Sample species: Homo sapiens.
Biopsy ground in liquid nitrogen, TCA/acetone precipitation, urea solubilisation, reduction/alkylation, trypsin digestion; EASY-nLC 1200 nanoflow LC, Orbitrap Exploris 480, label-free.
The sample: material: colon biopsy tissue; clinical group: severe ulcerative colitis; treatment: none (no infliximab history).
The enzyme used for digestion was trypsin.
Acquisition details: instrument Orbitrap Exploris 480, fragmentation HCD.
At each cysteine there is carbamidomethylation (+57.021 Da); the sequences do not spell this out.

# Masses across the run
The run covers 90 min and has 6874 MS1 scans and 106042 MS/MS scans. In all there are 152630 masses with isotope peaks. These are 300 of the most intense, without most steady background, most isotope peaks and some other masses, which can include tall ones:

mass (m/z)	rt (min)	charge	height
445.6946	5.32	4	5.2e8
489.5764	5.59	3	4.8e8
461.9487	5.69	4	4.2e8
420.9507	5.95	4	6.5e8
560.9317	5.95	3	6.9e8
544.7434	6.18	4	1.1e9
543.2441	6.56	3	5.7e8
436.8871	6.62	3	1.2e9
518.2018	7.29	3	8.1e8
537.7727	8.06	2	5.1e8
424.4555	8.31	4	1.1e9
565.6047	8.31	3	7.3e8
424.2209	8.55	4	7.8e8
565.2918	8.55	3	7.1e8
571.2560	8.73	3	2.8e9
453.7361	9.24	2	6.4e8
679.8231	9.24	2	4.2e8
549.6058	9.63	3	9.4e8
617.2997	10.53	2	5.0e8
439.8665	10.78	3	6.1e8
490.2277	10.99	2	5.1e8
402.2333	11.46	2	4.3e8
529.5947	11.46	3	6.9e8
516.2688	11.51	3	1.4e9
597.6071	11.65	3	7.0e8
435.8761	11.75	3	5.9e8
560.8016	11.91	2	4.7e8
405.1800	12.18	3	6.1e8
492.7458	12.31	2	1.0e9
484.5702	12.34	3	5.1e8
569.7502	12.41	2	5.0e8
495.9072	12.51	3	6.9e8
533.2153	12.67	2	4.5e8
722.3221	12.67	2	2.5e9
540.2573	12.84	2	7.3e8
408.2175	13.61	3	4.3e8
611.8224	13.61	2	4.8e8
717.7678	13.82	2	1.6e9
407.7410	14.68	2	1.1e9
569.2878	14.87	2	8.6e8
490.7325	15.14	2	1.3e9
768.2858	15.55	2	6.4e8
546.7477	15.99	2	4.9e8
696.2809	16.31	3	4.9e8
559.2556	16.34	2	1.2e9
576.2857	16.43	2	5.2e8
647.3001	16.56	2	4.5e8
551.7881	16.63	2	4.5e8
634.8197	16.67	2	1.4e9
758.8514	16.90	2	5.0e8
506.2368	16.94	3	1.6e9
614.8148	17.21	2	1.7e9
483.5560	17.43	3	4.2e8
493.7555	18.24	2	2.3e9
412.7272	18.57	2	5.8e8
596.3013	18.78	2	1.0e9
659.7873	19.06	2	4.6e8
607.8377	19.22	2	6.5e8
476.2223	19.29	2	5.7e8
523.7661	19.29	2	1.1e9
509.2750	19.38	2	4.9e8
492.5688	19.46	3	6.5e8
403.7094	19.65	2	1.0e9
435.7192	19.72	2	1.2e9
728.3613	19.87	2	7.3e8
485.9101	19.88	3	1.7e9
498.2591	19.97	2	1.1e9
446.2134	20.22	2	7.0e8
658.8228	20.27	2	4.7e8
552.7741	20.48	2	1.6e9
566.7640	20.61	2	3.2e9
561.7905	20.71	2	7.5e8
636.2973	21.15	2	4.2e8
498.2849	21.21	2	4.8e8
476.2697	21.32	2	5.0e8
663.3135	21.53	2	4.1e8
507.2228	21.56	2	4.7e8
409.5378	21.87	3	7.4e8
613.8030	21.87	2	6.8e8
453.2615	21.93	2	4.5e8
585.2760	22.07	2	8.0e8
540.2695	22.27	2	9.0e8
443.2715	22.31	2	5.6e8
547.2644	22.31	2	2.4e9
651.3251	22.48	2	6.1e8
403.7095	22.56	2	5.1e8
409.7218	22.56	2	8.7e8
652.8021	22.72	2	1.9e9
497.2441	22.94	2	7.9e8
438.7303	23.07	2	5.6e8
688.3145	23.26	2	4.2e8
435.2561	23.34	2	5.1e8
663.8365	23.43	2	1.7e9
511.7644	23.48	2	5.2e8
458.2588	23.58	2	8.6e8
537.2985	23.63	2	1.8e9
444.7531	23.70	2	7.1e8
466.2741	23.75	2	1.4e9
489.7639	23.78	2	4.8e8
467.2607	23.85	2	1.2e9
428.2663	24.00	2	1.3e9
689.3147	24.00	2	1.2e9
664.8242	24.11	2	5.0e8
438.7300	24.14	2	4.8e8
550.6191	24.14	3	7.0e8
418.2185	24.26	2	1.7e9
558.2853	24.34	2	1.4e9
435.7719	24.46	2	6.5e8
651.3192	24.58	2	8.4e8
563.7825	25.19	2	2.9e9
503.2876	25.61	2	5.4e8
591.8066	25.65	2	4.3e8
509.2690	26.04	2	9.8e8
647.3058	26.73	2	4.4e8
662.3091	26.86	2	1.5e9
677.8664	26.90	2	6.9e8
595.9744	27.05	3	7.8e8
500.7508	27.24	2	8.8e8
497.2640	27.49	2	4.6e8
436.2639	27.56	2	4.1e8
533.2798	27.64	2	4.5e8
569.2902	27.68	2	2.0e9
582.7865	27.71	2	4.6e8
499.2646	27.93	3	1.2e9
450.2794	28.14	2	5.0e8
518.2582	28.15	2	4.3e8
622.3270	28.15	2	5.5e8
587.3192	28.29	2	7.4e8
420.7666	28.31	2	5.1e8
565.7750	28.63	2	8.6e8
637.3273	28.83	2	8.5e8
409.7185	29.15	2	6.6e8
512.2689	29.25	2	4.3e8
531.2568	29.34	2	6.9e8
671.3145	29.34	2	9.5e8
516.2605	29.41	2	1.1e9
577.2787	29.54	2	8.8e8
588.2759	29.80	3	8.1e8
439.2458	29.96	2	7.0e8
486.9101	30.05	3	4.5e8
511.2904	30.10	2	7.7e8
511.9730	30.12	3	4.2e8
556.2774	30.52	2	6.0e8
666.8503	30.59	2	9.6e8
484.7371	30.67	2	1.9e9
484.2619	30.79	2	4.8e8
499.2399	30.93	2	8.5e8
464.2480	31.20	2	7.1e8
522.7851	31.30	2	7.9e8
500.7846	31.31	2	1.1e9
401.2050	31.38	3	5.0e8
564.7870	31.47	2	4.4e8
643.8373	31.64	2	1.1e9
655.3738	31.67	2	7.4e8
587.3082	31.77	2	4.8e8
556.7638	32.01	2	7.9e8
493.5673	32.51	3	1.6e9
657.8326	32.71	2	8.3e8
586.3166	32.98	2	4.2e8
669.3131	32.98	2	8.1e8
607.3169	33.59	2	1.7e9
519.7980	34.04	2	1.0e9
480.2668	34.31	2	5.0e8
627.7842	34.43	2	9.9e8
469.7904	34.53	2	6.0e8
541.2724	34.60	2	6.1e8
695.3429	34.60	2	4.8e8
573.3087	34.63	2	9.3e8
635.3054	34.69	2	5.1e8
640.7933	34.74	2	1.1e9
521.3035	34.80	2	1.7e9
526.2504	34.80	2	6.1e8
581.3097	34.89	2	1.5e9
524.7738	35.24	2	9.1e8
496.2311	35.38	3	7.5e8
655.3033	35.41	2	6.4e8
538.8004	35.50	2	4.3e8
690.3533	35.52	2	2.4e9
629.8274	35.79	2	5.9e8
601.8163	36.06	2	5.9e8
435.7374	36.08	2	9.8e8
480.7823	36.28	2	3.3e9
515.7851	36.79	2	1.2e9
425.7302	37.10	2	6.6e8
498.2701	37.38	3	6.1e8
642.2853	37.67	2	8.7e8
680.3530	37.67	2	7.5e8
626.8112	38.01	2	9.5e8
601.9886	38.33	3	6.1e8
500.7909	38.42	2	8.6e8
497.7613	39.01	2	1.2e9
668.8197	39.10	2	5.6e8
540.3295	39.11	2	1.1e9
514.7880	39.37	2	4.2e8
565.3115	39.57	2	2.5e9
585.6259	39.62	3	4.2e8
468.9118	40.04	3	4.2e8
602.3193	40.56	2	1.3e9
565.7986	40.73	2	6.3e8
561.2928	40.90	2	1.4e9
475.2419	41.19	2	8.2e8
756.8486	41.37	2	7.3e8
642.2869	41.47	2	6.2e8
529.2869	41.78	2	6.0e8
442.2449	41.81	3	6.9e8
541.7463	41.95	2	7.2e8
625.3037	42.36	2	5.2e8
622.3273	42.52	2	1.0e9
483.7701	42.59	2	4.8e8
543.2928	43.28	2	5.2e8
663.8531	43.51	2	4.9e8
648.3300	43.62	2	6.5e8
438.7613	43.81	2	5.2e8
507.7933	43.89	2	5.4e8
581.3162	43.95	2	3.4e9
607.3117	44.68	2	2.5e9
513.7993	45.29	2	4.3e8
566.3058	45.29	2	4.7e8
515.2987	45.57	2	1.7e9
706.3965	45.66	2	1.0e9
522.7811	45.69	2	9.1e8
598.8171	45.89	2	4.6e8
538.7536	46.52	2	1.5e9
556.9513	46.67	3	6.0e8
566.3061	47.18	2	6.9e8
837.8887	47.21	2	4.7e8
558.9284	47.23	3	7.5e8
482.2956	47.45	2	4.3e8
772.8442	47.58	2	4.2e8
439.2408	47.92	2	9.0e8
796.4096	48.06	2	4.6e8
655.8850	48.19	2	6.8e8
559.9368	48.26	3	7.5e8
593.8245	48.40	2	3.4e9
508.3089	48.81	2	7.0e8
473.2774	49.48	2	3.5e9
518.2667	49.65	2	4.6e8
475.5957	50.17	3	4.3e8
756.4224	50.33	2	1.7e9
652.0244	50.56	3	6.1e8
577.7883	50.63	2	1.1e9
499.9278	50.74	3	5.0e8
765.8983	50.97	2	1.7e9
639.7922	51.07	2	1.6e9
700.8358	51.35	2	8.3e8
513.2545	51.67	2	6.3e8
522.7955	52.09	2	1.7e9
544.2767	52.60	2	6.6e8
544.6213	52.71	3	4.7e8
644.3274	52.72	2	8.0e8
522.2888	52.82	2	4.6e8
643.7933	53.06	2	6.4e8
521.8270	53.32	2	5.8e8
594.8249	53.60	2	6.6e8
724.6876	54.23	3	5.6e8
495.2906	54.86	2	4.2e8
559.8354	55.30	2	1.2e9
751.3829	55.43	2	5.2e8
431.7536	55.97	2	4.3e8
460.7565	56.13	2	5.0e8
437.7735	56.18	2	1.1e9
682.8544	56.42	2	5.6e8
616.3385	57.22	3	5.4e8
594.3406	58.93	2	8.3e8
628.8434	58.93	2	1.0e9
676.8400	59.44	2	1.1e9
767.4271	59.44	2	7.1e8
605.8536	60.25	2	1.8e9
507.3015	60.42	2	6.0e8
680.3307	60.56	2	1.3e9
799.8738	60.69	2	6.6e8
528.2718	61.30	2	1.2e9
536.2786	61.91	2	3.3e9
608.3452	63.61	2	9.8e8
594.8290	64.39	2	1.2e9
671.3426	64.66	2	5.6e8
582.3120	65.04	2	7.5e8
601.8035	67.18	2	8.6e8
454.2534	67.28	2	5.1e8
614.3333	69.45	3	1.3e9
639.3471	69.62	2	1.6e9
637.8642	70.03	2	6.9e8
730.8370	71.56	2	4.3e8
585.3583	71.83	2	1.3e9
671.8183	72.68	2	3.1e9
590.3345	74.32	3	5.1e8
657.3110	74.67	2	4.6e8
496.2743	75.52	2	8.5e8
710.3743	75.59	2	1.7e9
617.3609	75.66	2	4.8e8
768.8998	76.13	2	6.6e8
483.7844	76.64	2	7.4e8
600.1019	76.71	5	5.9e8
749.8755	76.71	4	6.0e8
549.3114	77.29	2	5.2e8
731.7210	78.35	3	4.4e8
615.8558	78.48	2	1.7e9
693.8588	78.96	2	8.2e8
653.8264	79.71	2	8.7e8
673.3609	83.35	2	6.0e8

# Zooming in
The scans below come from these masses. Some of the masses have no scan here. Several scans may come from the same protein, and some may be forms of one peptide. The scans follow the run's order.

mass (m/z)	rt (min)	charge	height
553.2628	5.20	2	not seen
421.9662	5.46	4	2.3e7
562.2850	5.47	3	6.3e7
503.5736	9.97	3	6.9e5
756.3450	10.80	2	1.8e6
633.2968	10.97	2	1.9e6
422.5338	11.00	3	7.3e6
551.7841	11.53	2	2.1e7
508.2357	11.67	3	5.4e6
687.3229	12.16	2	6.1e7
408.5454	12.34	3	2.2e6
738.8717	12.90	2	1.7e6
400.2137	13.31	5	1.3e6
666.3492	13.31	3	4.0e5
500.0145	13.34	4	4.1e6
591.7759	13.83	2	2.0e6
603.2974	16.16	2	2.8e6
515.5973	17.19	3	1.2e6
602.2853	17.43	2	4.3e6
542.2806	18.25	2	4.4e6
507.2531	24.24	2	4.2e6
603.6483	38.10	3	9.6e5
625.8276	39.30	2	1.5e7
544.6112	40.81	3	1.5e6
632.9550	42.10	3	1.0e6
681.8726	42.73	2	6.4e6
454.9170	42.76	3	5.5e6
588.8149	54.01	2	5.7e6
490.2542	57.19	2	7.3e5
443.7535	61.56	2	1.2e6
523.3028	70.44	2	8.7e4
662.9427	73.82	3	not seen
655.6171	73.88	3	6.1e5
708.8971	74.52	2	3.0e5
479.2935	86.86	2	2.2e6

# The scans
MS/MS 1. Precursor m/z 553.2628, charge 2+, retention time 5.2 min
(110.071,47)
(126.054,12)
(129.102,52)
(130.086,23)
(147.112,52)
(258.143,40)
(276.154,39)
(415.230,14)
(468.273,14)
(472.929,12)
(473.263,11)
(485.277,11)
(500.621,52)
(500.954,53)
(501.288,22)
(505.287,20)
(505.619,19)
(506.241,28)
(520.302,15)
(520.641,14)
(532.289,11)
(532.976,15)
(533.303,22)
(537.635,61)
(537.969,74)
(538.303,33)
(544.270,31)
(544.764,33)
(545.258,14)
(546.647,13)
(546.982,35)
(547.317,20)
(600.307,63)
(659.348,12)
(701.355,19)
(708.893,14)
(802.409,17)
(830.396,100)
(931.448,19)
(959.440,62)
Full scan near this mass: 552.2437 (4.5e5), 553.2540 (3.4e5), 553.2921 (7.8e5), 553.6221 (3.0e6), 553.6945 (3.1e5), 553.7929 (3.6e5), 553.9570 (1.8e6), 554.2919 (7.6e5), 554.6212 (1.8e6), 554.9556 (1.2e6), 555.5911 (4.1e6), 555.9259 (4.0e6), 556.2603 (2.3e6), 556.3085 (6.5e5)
Ranking:
  SAVGHEYQSK (very low)
Interpreted peaks: 110.07 imm. H, 129.10 y1-18, 130.09 y1-17, 147.11 y1, 258.14 b3, 544.27 parent-18(2+), 544.76 parent-17(2+), 830.40 y7-18, 959.44 b9

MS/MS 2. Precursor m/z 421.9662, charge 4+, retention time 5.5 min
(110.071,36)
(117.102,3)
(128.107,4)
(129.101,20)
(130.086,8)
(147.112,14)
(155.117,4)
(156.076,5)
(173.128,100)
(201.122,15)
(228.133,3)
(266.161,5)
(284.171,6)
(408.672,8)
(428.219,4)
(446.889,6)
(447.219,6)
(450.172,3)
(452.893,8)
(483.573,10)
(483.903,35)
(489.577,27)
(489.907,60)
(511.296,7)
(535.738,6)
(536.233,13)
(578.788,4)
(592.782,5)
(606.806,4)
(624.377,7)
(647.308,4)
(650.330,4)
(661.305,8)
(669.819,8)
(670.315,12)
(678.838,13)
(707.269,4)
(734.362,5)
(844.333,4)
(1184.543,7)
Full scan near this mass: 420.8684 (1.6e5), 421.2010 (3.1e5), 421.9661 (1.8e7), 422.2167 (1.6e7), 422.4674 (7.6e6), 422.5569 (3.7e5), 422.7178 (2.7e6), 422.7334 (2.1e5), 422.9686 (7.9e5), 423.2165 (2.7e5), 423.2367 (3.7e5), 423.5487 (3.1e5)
Ranking:
  TVQGSGHQEHINIHK (high)
Interpreted peaks: 110.07 imm. H, 129.10 y1-18, 130.09 y1-17, 147.11 y1, 173.13 a2, 201.12 b2, 228.13 internal-VQ, 266.16 y2-18, 284.17 y2, 452.89 y12(3+), 511.30 y4, 606.81 y10(2+), 624.38 y5, 650.33 y11(2+), 678.84 y12(2+), 734.36 y13-17(2+)

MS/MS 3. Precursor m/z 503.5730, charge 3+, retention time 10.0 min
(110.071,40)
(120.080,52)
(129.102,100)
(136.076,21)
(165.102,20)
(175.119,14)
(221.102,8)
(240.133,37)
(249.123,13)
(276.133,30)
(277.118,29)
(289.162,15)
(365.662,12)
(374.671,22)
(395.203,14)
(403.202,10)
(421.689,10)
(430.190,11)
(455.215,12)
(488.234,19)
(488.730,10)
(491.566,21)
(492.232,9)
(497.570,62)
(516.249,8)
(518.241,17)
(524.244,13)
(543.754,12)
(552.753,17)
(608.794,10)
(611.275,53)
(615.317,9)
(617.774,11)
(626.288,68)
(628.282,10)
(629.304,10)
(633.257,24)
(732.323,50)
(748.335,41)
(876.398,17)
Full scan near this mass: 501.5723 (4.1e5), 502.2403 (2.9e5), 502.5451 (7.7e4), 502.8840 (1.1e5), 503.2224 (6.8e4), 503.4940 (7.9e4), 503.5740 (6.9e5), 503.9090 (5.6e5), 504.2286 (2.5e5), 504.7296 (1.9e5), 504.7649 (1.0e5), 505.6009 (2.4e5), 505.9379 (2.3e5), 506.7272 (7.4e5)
Ranking:
  EKFEVQHSEGYR (high)
Interpreted peaks: 110.07 imm. H, 120.08 imm. F, 136.08 imm. Y, 175.12 y1, 240.13 b2-18, 249.12 internal-FE-28, 277.12 internal-FE, 365.66 y6-18(2+), 374.67 y6(2+), 395.20 y3, 430.19 y7-17(2+), 488.23 y8(2+), 497.57 parent-18(3+), 524.24 y4, 543.75 y9-18(2+), 552.75 y9(2+), 611.28 y5, 615.32 b5-18, 617.77 y10-17(2+), 626.29 y10(2+), 748.34 y6, 876.40 y7

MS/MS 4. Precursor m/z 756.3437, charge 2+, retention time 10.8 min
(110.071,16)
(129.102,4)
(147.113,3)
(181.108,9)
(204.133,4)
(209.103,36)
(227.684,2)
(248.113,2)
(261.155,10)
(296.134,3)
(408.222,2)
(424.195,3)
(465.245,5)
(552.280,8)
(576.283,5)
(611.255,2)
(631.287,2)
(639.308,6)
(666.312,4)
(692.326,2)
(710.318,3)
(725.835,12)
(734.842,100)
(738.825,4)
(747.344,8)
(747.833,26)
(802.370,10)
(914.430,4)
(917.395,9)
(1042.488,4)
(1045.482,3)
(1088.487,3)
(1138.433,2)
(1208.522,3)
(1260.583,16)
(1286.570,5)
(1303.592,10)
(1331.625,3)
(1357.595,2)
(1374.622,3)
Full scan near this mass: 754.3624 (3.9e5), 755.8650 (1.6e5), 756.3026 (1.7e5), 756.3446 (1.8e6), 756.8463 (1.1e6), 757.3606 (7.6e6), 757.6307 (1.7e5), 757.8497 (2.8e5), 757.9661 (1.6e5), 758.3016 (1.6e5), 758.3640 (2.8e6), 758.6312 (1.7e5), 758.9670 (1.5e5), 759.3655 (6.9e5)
Ranking:
  HASQK(carb)DYSSGFGGK (fairly high)
Interpreted peaks: 110.07 imm. H, 129.10 y1-18, 147.11 y1, 181.11 a2, 204.13 y2, 209.10 b2, 261.16 y3, 296.13 b3, 408.22 y4, 424.20 b4, 465.25 y5, 552.28 y6, 639.31 y7, 710.32 b6, 747.34 parent-18(2+), 747.83 parent-17(2+), 802.37 y8, 917.40 y9, 1088.49 y10, 1286.57 y12-17, 1303.59 y12, 1357.60 y13-17, 1374.62 y13

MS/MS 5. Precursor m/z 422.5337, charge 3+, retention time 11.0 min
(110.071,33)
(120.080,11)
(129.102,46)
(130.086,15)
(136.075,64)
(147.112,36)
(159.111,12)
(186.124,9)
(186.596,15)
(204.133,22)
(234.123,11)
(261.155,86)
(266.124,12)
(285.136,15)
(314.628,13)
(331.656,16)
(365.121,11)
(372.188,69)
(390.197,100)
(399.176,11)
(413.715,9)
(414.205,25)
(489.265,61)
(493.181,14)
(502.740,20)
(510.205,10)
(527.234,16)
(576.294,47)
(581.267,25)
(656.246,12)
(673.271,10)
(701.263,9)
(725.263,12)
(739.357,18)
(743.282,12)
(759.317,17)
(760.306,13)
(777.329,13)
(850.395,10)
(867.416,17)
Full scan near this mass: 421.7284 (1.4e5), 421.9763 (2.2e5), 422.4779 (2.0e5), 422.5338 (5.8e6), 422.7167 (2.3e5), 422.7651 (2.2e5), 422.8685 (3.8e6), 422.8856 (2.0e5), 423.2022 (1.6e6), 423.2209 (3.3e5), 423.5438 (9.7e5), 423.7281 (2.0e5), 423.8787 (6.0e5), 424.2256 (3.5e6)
Ranking:
  NFHQYSVEGGK (high)
Interpreted peaks: 110.07 imm. H, 120.08 imm. F, 129.10 y1-18, 130.09 y1-17, 136.08 imm. Y, 147.11 y1, 186.12 y2-18, 186.60 y4-18(2+), 204.13 y2, 234.12 a2, 261.16 y3, 266.12 internal-HQ, 372.19 y4-18, 390.20 y4, 399.18 b3, 489.27 y5, 502.74 y9(2+), 510.21 b4-17, 527.23 b4, 576.29 y6, 673.27 b5-17, 739.36 y7, 759.32 b6-18, 760.31 b6-17, 777.33 b6, 850.40 y8-17, 867.42 y8

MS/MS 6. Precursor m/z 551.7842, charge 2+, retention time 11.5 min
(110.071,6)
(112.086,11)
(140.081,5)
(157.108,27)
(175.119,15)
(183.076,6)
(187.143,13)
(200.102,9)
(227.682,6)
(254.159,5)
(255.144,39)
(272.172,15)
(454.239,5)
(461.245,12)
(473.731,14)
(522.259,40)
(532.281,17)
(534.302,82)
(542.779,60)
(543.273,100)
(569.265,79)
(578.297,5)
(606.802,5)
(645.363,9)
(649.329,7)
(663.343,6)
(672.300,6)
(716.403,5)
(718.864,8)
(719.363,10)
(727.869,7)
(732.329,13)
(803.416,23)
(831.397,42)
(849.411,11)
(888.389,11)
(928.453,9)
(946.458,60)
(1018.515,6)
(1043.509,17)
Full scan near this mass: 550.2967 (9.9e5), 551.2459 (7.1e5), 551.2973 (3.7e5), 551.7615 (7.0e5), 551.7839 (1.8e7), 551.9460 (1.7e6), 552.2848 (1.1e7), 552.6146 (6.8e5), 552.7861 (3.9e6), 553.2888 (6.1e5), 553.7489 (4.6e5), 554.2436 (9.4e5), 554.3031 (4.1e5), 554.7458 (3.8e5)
Ranking:
  RPAEDYVPR (high)
Interpreted peaks: 112.09 imm. R-17, 157.11 y1-18, 175.12 y1, 254.16 b2, 255.14 y2-17, 272.17 y2, 454.24 b4, 473.73 y8(2+), 534.30 y4, 542.78 parent-18(2+), 543.27 parent-17(2+), 569.27 b5, 649.33 y5, 732.33 b6, 831.40 b7, 849.41 y7, 928.45 b8, 946.46 y8

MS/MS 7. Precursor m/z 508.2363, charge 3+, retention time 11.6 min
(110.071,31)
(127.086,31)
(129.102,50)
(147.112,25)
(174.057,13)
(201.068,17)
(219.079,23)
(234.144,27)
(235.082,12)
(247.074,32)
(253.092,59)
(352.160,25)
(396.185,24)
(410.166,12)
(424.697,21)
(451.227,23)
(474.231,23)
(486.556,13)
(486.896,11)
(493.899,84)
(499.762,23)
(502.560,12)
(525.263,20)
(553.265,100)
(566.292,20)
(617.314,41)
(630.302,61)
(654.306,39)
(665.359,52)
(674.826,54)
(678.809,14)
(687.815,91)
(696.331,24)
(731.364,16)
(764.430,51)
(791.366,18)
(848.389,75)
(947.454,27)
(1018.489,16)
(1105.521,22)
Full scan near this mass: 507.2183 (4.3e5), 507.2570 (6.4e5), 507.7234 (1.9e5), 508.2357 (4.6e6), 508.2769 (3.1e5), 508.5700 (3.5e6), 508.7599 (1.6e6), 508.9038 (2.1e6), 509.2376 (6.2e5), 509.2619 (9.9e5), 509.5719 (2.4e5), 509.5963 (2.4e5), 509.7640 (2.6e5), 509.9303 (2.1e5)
Ranking:
  MDK(carb)SAVGHEYQSK (fairly high)
Interpreted peaks: 110.07 imm. H, 129.10 y1-18, 147.11 y1, 219.08 a2, 234.14 y2, 247.07 b2, 396.19 y6(2+), 424.70 y7(2+), 474.23 y8(2+), 502.56 parent-17(3+), 525.26 y4, 553.27 y10(2+), 630.30 y11-17(2+), 654.31 y5, 687.82 y12-17(2+), 696.33 y12(2+), 791.37 y6, 848.39 y7, 947.45 y8, 1018.49 y9, 1105.52 y10

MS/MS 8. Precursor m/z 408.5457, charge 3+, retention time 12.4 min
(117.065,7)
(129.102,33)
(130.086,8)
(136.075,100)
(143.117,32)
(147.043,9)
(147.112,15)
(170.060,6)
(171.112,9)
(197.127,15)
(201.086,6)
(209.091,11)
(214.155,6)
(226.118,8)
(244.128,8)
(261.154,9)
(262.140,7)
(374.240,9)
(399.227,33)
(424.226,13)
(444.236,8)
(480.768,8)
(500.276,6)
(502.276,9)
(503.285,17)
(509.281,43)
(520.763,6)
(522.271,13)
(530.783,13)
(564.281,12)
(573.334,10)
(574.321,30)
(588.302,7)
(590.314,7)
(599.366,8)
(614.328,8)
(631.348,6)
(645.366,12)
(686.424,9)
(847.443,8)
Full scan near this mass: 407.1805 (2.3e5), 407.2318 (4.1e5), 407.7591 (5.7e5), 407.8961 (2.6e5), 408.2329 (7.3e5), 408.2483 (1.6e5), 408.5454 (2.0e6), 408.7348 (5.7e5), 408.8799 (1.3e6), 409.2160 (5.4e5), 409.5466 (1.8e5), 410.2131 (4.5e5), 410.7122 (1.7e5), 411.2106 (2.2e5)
Ranking: not identified

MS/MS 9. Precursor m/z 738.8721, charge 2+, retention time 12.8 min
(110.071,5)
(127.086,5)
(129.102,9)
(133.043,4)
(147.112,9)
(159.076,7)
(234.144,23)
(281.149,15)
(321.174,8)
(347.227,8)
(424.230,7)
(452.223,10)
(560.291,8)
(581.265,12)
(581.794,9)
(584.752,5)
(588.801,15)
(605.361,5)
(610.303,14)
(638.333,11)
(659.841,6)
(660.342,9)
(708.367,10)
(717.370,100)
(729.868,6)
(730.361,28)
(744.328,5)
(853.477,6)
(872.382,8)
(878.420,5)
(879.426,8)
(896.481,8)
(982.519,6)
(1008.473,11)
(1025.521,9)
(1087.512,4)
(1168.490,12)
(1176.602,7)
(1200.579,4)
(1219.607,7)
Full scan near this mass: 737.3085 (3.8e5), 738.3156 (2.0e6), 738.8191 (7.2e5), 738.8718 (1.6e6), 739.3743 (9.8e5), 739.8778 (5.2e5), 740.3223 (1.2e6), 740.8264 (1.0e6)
Ranking:
  SAVGHEYQSK(carb)LSK (fairly high)
Interpreted peaks: 110.07 imm. H, 129.10 y1-18, 147.11 y1, 159.08 b2, 234.14 y2, 347.23 y3, 424.23 a5, 452.22 b5, 581.27 b6, 581.79 y9(2+), 605.36 y5, 610.30 y10(2+), 659.84 y11(2+), 660.34 y11(2+) isotope, 729.87 parent-18(2+), 730.36 parent-17(2+), 744.33 b7, 872.38 b8, 896.48 y7, 1025.52 y8, 1219.61 y10

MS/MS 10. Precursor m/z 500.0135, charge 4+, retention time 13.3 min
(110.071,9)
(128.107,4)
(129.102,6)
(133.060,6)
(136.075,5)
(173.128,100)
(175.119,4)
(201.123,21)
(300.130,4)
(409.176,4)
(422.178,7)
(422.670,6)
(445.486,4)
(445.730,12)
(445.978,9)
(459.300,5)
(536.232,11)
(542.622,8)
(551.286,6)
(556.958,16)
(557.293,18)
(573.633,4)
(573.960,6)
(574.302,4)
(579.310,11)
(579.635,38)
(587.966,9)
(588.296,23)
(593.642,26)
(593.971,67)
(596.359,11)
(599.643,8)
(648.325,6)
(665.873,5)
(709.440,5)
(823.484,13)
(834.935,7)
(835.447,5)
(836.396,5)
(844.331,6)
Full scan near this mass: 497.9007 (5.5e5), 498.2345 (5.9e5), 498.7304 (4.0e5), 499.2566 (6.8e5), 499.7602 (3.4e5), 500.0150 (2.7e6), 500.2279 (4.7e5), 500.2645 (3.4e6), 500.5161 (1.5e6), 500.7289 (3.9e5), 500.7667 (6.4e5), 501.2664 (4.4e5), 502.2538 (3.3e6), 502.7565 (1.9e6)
Against scan 2, the neutral mass is about 312.19 Da heavier. Recurring here: that scan's b2. Shifted by that mass, divided by the ion's charge: that scan's y1 to 459.30 (y3 here), y2 to 596.36 (y4 here), y4 to 823.48 (y6 here), y12(2+) to 834.94 (y14(2+) here), y12(3+) to 556.96 (y14(3+) here).
Ranking:
  TVQGSGHQEHINIHK(carb)LR (fairly high)
Interpreted peaks: 110.07 imm. H, 173.13 a2, 175.12 y1, 201.12 b2, 459.30 y3, 556.96 y14(3+), 557.29 y14(3+) isotope, 596.36 y4, 599.64 y15(3+), 665.87 y10(2+), 709.44 y5, 823.48 y6, 834.94 y14(2+)

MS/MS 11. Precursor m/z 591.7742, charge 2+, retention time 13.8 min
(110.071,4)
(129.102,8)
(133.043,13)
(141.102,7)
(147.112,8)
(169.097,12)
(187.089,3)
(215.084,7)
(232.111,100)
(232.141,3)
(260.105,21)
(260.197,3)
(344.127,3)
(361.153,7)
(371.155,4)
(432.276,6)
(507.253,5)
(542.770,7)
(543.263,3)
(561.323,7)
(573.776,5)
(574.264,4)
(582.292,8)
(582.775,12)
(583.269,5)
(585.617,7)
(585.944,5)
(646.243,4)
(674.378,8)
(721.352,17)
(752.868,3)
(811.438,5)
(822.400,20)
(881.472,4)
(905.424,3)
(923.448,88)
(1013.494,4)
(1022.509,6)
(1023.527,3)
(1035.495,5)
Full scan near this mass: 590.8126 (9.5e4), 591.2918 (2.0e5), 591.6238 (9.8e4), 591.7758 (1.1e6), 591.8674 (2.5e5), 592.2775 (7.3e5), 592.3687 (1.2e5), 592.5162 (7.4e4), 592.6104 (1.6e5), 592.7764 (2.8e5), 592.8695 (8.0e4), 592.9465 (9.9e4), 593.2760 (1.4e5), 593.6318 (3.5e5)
Ranking:
  CVTTCETALK (high)
Interpreted peaks: 129.10 y1-18, 133.04 a1, 147.11 y1, 232.11 a2, 260.11 b2, 260.20 y2, 361.15 b3, 432.28 y4, 561.32 y5, 582.78 parent-18(2+), 583.27 parent-17(2+), 721.35 y6, 822.40 y7, 923.45 y8, 1022.51 y9

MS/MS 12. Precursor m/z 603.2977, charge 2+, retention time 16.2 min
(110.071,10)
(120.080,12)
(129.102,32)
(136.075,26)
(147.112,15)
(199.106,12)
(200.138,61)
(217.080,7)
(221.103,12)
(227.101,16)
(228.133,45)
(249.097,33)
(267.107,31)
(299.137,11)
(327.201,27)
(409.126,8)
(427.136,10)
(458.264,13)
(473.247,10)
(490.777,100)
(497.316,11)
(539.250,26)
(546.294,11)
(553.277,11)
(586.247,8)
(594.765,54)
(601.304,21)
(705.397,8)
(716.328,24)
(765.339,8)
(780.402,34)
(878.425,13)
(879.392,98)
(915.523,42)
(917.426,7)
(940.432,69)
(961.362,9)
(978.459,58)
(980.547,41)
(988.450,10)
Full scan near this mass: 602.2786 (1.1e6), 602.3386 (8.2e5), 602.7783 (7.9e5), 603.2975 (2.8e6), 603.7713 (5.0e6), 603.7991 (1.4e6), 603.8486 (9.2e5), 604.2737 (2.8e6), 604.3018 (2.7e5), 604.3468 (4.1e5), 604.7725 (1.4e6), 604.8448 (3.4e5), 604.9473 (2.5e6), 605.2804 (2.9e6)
Ranking:
  NLVYDQSPNR (high)
Interpreted peaks: 136.08 imm. Y, 200.14 a2, 228.13 b2, 327.20 b3, 473.25 y4, 601.30 y5, 716.33 y6, 879.39 y7, 917.43 b8, 978.46 y8
Likely co-fragmented peptide: EHCGAVCFVK/2 at m/z 603.77, with 147.11 y1, 267.11 b2, 427.14 b3, 553.28 y4, 780.40 y7, 940.43 y8, 961.36 b8

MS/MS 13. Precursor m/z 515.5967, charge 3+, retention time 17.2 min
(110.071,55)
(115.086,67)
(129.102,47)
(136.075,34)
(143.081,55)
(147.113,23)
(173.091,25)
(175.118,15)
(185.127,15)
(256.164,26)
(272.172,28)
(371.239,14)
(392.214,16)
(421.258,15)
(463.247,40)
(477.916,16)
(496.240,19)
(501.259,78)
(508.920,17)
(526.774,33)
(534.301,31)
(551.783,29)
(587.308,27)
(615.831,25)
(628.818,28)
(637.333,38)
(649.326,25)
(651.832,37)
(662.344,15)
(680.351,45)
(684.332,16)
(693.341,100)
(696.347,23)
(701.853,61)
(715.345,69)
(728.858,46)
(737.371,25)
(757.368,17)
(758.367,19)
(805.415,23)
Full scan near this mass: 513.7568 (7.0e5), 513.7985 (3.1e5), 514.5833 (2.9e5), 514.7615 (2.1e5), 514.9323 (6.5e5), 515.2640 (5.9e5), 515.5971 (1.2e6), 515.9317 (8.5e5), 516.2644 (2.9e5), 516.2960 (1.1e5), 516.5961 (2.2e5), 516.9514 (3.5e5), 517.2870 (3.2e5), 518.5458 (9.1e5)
Relative to scan 6, the neutral mass is about 442.21 Da heavier. Recurring here: scan 6's y1, y2, y4 and y5.
Ranking:
  AAEK(carb)RPAEDYVPR (fairly high)
Interpreted peaks: 115.09 a2, 136.08 imm. Y, 143.08 b2, 175.12 y1, 272.17 y2, 371.24 y3, 534.30 y4, 551.78 y9(2+), 628.82 y10-17(2+), 637.33 y10(2+), 649.33 y5, 693.34 y11-17(2+), 701.85 y11(2+), 728.86 y12-17(2+), 737.37 y12(2+)

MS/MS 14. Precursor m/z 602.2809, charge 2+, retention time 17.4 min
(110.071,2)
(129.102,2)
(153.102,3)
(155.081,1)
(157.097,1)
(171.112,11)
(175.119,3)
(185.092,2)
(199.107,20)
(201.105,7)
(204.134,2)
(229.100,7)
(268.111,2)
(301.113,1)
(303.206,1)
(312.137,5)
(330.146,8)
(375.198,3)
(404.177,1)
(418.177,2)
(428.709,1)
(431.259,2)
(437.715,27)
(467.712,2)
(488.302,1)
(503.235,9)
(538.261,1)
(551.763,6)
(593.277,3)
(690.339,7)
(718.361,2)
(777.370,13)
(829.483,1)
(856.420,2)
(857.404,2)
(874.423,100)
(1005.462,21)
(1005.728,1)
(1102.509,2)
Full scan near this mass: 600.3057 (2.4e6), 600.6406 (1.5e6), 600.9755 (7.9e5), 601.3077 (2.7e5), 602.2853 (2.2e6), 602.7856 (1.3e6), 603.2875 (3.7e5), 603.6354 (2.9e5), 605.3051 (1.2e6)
Ranking:
  TPMPSSVEAER (fairly high)
Interpreted peaks: 157.10 internal-PS-28, 171.11 a2, 175.12 y1, 185.09 internal-PS, 199.11 b2, 201.11 internal-PM-28, 229.10 internal-PM, 312.14 b3-18, 330.15 b3, 375.20 y3, 428.71 y8-18(2+), 437.72 y8(2+), 503.24 y9(2+), 551.76 y10(2+), 593.28 parent-18(2+), 690.34 y6, 777.37 y7, 856.42 y8-18, 857.40 y8-17, 874.42 y8, 1005.46 y9, 1102.51 y10

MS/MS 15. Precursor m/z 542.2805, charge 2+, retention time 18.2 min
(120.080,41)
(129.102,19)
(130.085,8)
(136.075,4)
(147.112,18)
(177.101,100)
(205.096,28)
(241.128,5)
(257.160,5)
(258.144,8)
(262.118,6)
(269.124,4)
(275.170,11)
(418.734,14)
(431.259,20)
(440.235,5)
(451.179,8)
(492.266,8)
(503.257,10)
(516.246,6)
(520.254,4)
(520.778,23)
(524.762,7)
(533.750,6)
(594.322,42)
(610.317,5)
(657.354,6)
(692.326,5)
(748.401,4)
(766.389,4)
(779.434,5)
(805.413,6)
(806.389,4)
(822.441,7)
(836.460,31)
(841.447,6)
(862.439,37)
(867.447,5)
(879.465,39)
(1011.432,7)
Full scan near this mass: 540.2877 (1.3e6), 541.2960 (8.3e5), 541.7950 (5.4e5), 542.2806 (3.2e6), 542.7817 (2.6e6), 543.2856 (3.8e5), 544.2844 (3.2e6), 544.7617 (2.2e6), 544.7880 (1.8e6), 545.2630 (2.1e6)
Ranking:
  GFGGK(carb)YGVQK (fairly high)
Interpreted peaks: 120.08 imm. F, 129.10 y1-18, 130.09 y1-17, 136.08 imm. Y, 147.11 y1, 177.10 a2, 205.10 b2, 257.16 y2-18, 258.14 y2-17, 262.12 b3, 275.17 y2, 431.26 y4, 440.24 y8(2+), 594.32 y5, 748.40 y6-17, 805.41 y7-17, 822.44 y7, 862.44 y8-17, 879.47 y8

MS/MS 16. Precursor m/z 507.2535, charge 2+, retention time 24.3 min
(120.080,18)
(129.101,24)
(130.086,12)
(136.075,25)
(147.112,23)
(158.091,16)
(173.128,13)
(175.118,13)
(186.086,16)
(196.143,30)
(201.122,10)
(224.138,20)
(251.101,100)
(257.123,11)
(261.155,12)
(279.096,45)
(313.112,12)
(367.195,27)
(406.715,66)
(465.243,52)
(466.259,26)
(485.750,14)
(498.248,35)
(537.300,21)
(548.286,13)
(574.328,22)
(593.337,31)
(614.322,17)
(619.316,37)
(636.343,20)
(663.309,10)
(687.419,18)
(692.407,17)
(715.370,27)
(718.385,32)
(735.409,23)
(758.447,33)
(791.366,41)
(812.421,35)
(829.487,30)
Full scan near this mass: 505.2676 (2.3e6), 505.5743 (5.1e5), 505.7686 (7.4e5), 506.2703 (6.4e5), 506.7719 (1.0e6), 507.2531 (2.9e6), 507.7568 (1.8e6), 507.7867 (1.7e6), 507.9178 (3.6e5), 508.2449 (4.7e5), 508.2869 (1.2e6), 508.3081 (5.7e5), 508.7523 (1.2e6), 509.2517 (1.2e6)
Ranking:
  DYVK(carb)GFGGK (fairly high)
Interpreted peaks: 120.08 imm. F, 129.10 y1-18, 130.09 y1-17, 136.08 imm. Y, 147.11 y1, 251.10 a2, 261.16 y3, 279.10 b2, 465.24 y5, 498.25 parent-18(2+), 619.32 y6-17, 636.34 y6, 718.39 y7-17, 735.41 y7

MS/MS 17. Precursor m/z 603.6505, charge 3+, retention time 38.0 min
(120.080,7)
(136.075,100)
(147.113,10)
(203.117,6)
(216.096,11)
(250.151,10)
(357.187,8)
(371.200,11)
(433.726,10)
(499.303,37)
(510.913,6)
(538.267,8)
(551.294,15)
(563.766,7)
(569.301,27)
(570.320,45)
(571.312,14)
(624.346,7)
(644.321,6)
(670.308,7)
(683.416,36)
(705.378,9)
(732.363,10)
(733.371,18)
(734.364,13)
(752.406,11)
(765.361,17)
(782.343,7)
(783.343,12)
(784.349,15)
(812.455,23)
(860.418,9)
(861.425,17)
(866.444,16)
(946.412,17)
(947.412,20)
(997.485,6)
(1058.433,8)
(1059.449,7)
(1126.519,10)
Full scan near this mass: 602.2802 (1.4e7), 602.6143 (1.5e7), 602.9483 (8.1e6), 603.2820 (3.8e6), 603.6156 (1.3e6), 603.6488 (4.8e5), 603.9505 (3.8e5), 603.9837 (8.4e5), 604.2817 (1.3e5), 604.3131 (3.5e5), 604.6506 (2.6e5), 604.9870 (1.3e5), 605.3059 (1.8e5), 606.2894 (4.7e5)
Ranking:
  AERPGLQNMELAPVQR (fairly high)
Interpreted peaks: 250.15 y4(2+), 357.19 b3, 433.73 b8(2+), 499.30 y4, 563.77 b10(2+), 624.35 b6, 683.42 y6, 752.41 b7, 812.46 y7, 866.44 b8, 997.49 b9, 1126.52 b10

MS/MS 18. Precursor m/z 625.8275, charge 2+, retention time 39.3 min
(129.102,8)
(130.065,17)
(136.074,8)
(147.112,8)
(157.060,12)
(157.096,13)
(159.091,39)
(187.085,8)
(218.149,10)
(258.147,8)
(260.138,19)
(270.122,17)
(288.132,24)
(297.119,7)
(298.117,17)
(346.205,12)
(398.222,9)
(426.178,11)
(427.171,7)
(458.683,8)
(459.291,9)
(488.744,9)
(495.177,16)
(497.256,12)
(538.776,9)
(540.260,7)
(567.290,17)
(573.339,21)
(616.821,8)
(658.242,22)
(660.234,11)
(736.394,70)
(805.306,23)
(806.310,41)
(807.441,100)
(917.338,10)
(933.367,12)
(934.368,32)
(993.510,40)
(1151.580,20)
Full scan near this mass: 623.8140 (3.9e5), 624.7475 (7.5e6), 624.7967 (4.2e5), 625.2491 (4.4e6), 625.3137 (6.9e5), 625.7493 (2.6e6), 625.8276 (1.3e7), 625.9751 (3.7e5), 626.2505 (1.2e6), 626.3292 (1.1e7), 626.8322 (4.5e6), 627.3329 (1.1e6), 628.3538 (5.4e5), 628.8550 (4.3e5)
Ranking:
  VGTWAYNLQAK (high)
Interpreted peaks: 129.10 a2, 136.07 imm. Y, 147.11 y1, 157.10 b2, 159.09 imm. W, 218.15 y2, 258.15 b3, 260.14 internal-TW-28, 270.12 internal-TW-18, 288.13 internal-TW, 346.21 y3, 459.29 y4, 488.74 y8-17(2+), 497.26 y8(2+), 538.78 y9-18(2+), 567.29 y10-18(2+), 573.34 y5, 616.82 parent-18(2+), 736.39 y6, 807.44 y7, 993.51 y8, 1151.58 y10
Likely co-fragmented peptide: EWQFYCCR/2 at m/z 624.75, with 495.18 y3, 658.24 y4, 805.31 y5, 933.37 y6

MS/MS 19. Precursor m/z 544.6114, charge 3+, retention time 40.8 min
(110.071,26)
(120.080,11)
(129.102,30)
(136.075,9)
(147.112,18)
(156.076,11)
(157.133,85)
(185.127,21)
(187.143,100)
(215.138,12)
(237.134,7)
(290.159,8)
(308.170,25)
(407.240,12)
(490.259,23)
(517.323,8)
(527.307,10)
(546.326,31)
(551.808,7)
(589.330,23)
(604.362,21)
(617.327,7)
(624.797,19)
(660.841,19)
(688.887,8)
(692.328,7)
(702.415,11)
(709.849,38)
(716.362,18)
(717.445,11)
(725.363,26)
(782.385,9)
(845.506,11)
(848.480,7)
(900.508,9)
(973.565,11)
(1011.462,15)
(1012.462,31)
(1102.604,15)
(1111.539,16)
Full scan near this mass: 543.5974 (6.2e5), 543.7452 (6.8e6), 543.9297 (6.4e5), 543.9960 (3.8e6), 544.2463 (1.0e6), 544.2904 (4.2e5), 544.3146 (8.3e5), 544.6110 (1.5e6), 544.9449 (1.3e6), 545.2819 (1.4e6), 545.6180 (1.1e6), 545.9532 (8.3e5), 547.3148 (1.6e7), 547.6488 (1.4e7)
Ranking:
  TIGLHVTEYEDNLK (low)
Interpreted peaks: 110.07 imm. H, 129.10 y1-18, 136.08 imm. Y, 147.11 y1, 187.14 a2, 215.14 b2, 308.17 internal-GLH, 407.24 internal-GLHV, 1011.46 y8

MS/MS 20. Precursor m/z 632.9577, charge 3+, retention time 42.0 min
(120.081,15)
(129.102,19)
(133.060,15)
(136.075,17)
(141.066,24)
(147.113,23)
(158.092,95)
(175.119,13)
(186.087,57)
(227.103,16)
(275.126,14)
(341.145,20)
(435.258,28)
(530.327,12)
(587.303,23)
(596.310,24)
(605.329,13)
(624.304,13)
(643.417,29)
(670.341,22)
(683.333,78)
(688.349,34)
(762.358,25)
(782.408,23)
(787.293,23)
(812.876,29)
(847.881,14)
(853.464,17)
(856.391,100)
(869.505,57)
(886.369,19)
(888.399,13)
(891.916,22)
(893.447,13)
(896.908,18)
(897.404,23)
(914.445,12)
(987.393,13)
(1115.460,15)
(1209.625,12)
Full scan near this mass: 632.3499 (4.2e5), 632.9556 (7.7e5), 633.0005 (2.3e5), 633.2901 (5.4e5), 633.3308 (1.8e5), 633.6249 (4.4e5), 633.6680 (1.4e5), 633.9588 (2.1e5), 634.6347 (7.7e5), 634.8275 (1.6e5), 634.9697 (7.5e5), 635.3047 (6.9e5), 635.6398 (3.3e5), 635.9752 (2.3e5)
Ranking:
  NASTFEDVTQVSSAYQK plus a sodium ion in place of a proton (+21.982 Da), site not determined (fairly high)
Interpreted peaks: 120.08 imm. F, 129.10 y1-18, 136.08 imm. Y, 147.11 y1, 158.09 a2, 186.09 b2, 596.31 y5, 624.30 y11(2+), 683.33 y6, 762.36 y13(2+), 782.41 y7, 787.29 b7, 812.88 y14(2+), 847.88 y15-17(2+), 856.39 y15(2+), 886.37 b8, 891.92 y16(2+), 893.45 y8-17, 987.39 b9, 1115.46 b10

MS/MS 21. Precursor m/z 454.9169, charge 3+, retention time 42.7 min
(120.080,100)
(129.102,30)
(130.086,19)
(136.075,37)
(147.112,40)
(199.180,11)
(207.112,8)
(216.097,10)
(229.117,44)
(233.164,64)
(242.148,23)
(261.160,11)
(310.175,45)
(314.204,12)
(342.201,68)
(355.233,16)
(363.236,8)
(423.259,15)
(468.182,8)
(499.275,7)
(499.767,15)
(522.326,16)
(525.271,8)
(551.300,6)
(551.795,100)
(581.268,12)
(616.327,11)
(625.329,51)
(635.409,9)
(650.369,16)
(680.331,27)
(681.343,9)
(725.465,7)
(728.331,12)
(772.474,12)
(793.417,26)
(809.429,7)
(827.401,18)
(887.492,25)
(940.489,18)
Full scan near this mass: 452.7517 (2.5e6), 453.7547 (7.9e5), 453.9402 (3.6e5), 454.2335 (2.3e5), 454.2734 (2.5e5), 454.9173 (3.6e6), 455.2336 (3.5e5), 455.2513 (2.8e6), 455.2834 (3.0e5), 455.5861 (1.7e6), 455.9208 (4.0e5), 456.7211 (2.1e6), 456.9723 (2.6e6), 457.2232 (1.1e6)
Ranking:
  LFSQDHLVIYK (high)
Interpreted peaks: 120.08 imm. F, 129.10 y1-18, 130.09 y1-17, 136.08 imm. Y, 147.11 y1, 216.10 internal-SQ, 233.16 a2, 261.16 b2, 310.18 y2, 423.26 y3, 468.18 internal-SQDH, 499.28 y8-18(2+), 499.77 y8-17(2+), 522.33 y4, 551.80 y9(2+), 616.33 y10-18(2+), 625.33 y10(2+), 635.41 y5, 728.33 b6, 772.47 y6, 887.49 y7, 940.49 b8

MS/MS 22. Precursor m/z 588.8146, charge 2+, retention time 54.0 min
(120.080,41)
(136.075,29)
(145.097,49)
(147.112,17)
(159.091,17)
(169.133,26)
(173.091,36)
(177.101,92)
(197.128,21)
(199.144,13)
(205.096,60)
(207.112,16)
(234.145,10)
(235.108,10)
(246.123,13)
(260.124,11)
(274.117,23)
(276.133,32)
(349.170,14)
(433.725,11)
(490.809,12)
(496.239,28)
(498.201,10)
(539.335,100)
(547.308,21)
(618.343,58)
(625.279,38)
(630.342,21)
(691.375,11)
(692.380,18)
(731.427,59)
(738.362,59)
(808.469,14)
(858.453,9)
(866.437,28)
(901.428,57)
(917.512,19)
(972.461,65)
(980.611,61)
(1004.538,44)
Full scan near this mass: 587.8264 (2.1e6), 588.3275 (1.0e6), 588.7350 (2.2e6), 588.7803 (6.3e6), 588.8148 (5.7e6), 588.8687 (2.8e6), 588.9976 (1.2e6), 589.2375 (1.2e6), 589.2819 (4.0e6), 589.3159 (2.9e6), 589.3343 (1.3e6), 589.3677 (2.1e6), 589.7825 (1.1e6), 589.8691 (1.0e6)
Ranking:
  TASWLAAELSK (high)
Interpreted peaks: 145.10 a2, 147.11 y1, 159.09 imm. W, 173.09 b2, 234.15 y2, 260.12 b3, 547.31 y5, 618.34 y6, 731.43 y7, 917.51 y8, 1004.54 y9
Likely co-fragmented peptide: GFAYIEFSDK/2 at m/z 588.78, with 205.10 b2, 276.13 b3, 349.17 y3, 496.24 y4, 625.28 y5, 738.36 y6, 901.43 y7, 972.46 y8

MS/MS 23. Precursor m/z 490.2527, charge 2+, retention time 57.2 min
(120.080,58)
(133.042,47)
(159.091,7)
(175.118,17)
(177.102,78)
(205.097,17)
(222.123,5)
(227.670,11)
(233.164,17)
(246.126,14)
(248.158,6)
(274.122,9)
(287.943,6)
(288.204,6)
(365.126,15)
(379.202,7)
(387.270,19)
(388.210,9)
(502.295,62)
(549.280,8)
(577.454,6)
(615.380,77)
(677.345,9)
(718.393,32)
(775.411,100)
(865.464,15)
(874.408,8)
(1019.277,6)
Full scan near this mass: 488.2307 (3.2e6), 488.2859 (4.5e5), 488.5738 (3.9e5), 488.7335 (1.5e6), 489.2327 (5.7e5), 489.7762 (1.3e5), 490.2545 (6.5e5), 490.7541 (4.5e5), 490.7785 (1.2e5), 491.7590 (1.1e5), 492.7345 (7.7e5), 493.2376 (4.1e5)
Ranking:
  GFCLDVIR (high)
Interpreted peaks: 120.08 imm. F, 133.04 imm. C(cam), 175.12 y1, 177.10 a2, 205.10 b2, 246.13 internal-CL-28, 274.12 internal-CL, 288.20 y2, 365.13 b3, 379.20 y6-18(2+), 387.27 y3, 388.21 y6(2+), 502.30 y4, 615.38 y5, 775.41 y6

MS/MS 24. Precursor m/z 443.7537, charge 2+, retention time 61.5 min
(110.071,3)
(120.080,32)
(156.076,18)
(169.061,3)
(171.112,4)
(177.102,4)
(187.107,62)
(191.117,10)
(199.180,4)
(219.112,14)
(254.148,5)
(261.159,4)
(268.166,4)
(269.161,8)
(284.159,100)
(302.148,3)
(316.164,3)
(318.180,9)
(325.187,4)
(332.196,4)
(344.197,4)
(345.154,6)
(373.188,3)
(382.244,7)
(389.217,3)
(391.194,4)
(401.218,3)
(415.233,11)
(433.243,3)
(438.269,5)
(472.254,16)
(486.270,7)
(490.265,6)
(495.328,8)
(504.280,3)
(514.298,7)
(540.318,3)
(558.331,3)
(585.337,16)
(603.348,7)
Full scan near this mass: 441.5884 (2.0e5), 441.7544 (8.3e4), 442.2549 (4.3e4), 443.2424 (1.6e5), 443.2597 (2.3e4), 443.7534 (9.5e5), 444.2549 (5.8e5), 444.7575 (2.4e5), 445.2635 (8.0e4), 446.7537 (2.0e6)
Ranking:
  FAVATLPPA (high)
Interpreted peaks: 120.08 imm. F, 171.11 internal-AV, 187.11 y2, 191.12 a2, 219.11 b2, 284.16 y3, 318.18 b3, 389.22 b4, 472.25 b5-18, 490.27 b5, 585.34 b6-18, 603.35 b6

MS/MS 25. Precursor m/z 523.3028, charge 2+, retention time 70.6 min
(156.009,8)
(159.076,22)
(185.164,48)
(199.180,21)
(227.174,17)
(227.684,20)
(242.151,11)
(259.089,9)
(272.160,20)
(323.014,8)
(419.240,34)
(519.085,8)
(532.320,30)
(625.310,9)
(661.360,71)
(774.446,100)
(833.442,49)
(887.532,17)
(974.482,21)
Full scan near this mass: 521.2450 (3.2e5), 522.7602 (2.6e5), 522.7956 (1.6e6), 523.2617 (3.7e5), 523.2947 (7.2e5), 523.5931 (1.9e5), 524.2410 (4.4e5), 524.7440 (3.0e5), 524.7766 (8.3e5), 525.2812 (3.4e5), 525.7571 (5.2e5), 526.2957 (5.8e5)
Ranking:
  SAILEIPFR (high)
Interpreted peaks: 159.08 b2, 199.18 internal-IL-28, 227.17 internal-IL, 272.16 b3, 419.24 y3, 532.32 y4, 661.36 y5, 774.45 y6, 887.53 y7

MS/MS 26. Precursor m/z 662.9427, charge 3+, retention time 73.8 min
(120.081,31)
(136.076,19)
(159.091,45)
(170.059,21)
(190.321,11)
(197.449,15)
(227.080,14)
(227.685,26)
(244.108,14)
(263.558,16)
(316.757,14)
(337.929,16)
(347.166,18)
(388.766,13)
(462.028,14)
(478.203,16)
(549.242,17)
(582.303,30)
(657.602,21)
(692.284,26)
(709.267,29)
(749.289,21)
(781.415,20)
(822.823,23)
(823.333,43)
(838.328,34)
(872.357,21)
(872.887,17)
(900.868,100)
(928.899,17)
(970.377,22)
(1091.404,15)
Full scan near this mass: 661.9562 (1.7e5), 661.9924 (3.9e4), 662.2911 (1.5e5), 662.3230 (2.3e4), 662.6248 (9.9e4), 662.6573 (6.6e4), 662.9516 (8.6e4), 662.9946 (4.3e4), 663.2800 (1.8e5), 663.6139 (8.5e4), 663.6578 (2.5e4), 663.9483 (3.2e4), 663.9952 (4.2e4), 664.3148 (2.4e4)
Ranking:
  WGVFDEYNEDQPFYR plus a sodium ion in place of a proton (+21.982 Da), site not determined (low)
Interpreted peaks: 120.08 imm. F, 136.08 imm. Y, 159.09 imm. W, 244.11 b2, 347.17 y5-17(2+), 582.30 y4, 749.29 y11(2+), 822.82 y12(2+), 872.36 y13(2+), 900.87 y14(2+)

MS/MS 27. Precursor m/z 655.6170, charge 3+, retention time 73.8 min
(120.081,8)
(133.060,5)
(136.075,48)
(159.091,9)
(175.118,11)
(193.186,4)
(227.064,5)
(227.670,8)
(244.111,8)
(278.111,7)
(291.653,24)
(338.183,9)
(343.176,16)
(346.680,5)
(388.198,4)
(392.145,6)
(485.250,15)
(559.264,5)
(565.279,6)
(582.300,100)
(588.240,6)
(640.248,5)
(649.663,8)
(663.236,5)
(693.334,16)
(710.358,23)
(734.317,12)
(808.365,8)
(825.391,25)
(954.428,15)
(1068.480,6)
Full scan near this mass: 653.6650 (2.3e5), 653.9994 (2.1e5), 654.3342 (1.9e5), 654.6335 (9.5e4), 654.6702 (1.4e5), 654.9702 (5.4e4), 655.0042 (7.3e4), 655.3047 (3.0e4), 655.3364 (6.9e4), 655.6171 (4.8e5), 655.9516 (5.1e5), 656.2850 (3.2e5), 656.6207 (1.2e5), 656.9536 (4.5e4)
Ranking:
  WGVFDEYNEDQPFYR (high)
Interpreted peaks: 120.08 imm. F, 136.08 imm. Y, 159.09 imm. W, 175.12 y1, 244.11 b2, 278.11 internal-YN, 291.65 y4(2+), 338.18 y2, 343.18 b3, 392.15 internal-FDE, 485.25 y3, 565.28 y4-17, 582.30 y4, 693.33 y5-17, 710.36 y5, 734.32 b6, 808.37 y6-17, 825.39 y6, 954.43 y7, 1068.48 y8

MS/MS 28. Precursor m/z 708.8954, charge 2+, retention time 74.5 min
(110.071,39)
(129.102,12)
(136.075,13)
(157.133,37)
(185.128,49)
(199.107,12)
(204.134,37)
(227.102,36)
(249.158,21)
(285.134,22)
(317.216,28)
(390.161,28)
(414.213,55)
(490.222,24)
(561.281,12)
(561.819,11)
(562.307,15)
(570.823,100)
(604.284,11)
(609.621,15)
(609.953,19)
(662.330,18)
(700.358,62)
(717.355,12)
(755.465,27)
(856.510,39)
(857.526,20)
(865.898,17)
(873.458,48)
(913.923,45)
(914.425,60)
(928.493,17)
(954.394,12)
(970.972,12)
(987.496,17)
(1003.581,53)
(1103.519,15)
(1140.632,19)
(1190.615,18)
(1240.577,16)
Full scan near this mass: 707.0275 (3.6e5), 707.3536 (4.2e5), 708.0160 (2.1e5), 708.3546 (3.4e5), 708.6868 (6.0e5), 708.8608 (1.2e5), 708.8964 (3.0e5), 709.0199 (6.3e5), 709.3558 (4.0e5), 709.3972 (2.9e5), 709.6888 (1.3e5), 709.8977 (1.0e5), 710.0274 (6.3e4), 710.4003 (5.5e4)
Ranking:
  YIHFTPDLLLGK (high)
Interpreted peaks: 110.07 imm. H, 129.10 y1-18, 136.08 imm. Y, 199.11 internal-TP, 204.13 y2, 249.16 a2, 285.13 internal-HF, 317.22 y3, 414.21 b3, 561.28 b4, 561.82 y10-18(2+), 562.31 y10-17(2+), 570.82 y10(2+), 662.33 b5, 755.47 y7, 856.51 y8, 987.50 b8, 1003.58 y9, 1140.63 y10

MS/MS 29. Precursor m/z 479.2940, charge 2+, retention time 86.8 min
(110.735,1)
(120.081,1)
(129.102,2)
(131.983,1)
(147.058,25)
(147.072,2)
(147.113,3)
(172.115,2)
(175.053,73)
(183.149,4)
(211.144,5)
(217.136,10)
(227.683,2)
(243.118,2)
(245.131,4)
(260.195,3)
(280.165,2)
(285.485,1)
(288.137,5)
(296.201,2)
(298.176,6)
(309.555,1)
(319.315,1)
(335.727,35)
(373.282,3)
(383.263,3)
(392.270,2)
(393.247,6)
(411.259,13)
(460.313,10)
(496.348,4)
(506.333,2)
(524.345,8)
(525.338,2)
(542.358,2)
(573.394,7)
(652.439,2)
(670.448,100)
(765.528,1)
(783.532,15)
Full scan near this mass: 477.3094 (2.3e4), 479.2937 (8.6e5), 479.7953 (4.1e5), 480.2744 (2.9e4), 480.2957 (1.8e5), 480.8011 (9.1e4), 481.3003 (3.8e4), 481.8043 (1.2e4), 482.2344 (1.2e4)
Ranking:
  RNNISILK (fairly high)
Interpreted peaks: 129.10 y1-18, 147.11 y1, 260.20 y2, 373.28 y3, 460.31 y4, 573.39 y5

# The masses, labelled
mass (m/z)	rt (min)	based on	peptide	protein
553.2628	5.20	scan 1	SAVGHEYQSK (only a guess)	CTTN, if the peptide is right
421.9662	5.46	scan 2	TVQGSGHQEHINIHK	CTTN
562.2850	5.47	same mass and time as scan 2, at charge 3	TVQGSGHQEHINIHK	CTTN
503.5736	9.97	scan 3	EKFEVQHSEGYR	NDE1
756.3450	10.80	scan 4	HASQK(carb)DYSSGFGGK	CTTN
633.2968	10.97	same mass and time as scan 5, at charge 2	NFHQYSVEGGK	S100A14
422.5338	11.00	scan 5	NFHQYSVEGGK	S100A14
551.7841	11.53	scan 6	RPAEDYVPR	TCEAL3 (or a close relative)
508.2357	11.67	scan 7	MDK(carb)SAVGHEYQSK	CTTN
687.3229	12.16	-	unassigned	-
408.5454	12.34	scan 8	unassigned	-
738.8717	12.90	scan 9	SAVGHEYQSK(carb)LSK	CTTN
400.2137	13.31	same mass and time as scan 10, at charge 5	TVQGSGHQEHINIHK(carb)LR	CTTN
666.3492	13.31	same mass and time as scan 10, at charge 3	TVQGSGHQEHINIHK(carb)LR	CTTN
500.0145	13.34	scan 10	TVQGSGHQEHINIHK(carb)LR	CTTN
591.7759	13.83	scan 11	CVTTCETALK	PNKP
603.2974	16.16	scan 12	NLVYDQSPNR	NDE1
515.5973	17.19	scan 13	AAEK(carb)RPAEDYVPR	TCEAL3 (or a close relative)
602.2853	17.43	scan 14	TPMPSSVEAER	NDE1
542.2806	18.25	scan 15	GFGGK(carb)YGVQK	CTTN
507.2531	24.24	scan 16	DYVK(carb)GFGGK	CTTN
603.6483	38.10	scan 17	AERPGLQNMELAPVQR	LLGL2
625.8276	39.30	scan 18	VGTWAYNLQAK	CLCA4
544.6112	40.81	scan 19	TIGLHVTEYEDNLK (uncertain)	ETFDH, if the peptide is right
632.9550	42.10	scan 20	NASTFEDVTQVSSAYQK and a sodium ion in place of a proton (+21.982 Da), position not fixed by the fragments	CTTN
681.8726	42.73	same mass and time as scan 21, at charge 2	LFSQDHLVIYK	NUDT9
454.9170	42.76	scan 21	LFSQDHLVIYK	NUDT9
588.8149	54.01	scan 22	TASWLAAELSK	DDX19A (or a close relative)
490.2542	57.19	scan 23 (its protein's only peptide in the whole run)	GFCLDVIR	BRMS1 (rests on one peptide)
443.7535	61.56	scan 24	FAVATLPPA	PSMB6
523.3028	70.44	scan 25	SAILEIPFR	PNKP
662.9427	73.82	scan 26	WGVFDEYNEDQPFYR with a sodium ion in place of a proton (+21.982 Da) (unlocalised) (only a guess)	CLCA4, if the peptide is right
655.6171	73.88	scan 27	WGVFDEYNEDQPFYR	CLCA4
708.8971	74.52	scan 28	YIHFTPDLLLGK	CLCA4
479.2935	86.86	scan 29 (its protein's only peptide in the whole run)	RNNISILK	MACC1 (rests on one peptide)

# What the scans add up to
- Scans 2, 4, 7, 9, 10, 15, 16 and 20: 8 peptides of Src substrate cortactin (CTTN, Q14247). These scans cover residues 43-59, 95-110, 148-161, 227-235, 305-314 and 320-336 of its 550 residues. Scan 1 may belong here too.
- Scans 3, 12 and 14: 3 peptides of Nuclear distribution protein nudE homolog 1 (NDE1, Q9NXR1). These scans cover residues 80-91, 191-201 and 276-285 of its 335 residues.
- Scans 6 and 13: 2 peptides of Transcription elongation factor A protein-like 3 (TCEAL3, Q969E4). These scans cover residues 96-108 of its 200 residues. Each could also come from a close relative.
- Scans 11 and 25: 2 peptides of Bifunctional polynucleotide phosphatase/kinase (PNKP, Q96T60). These scans cover residues 405-414 and 496-504 of its 521 residues.
- Scans 18, 27 and 28: 3 peptides of Calcium-activated chloride channel regulator 4 (CLCA4, Q14CN2). These scans cover residues 130-141, 162-176 and 562-572 of its 919 residues. Scan 26 may belong here too.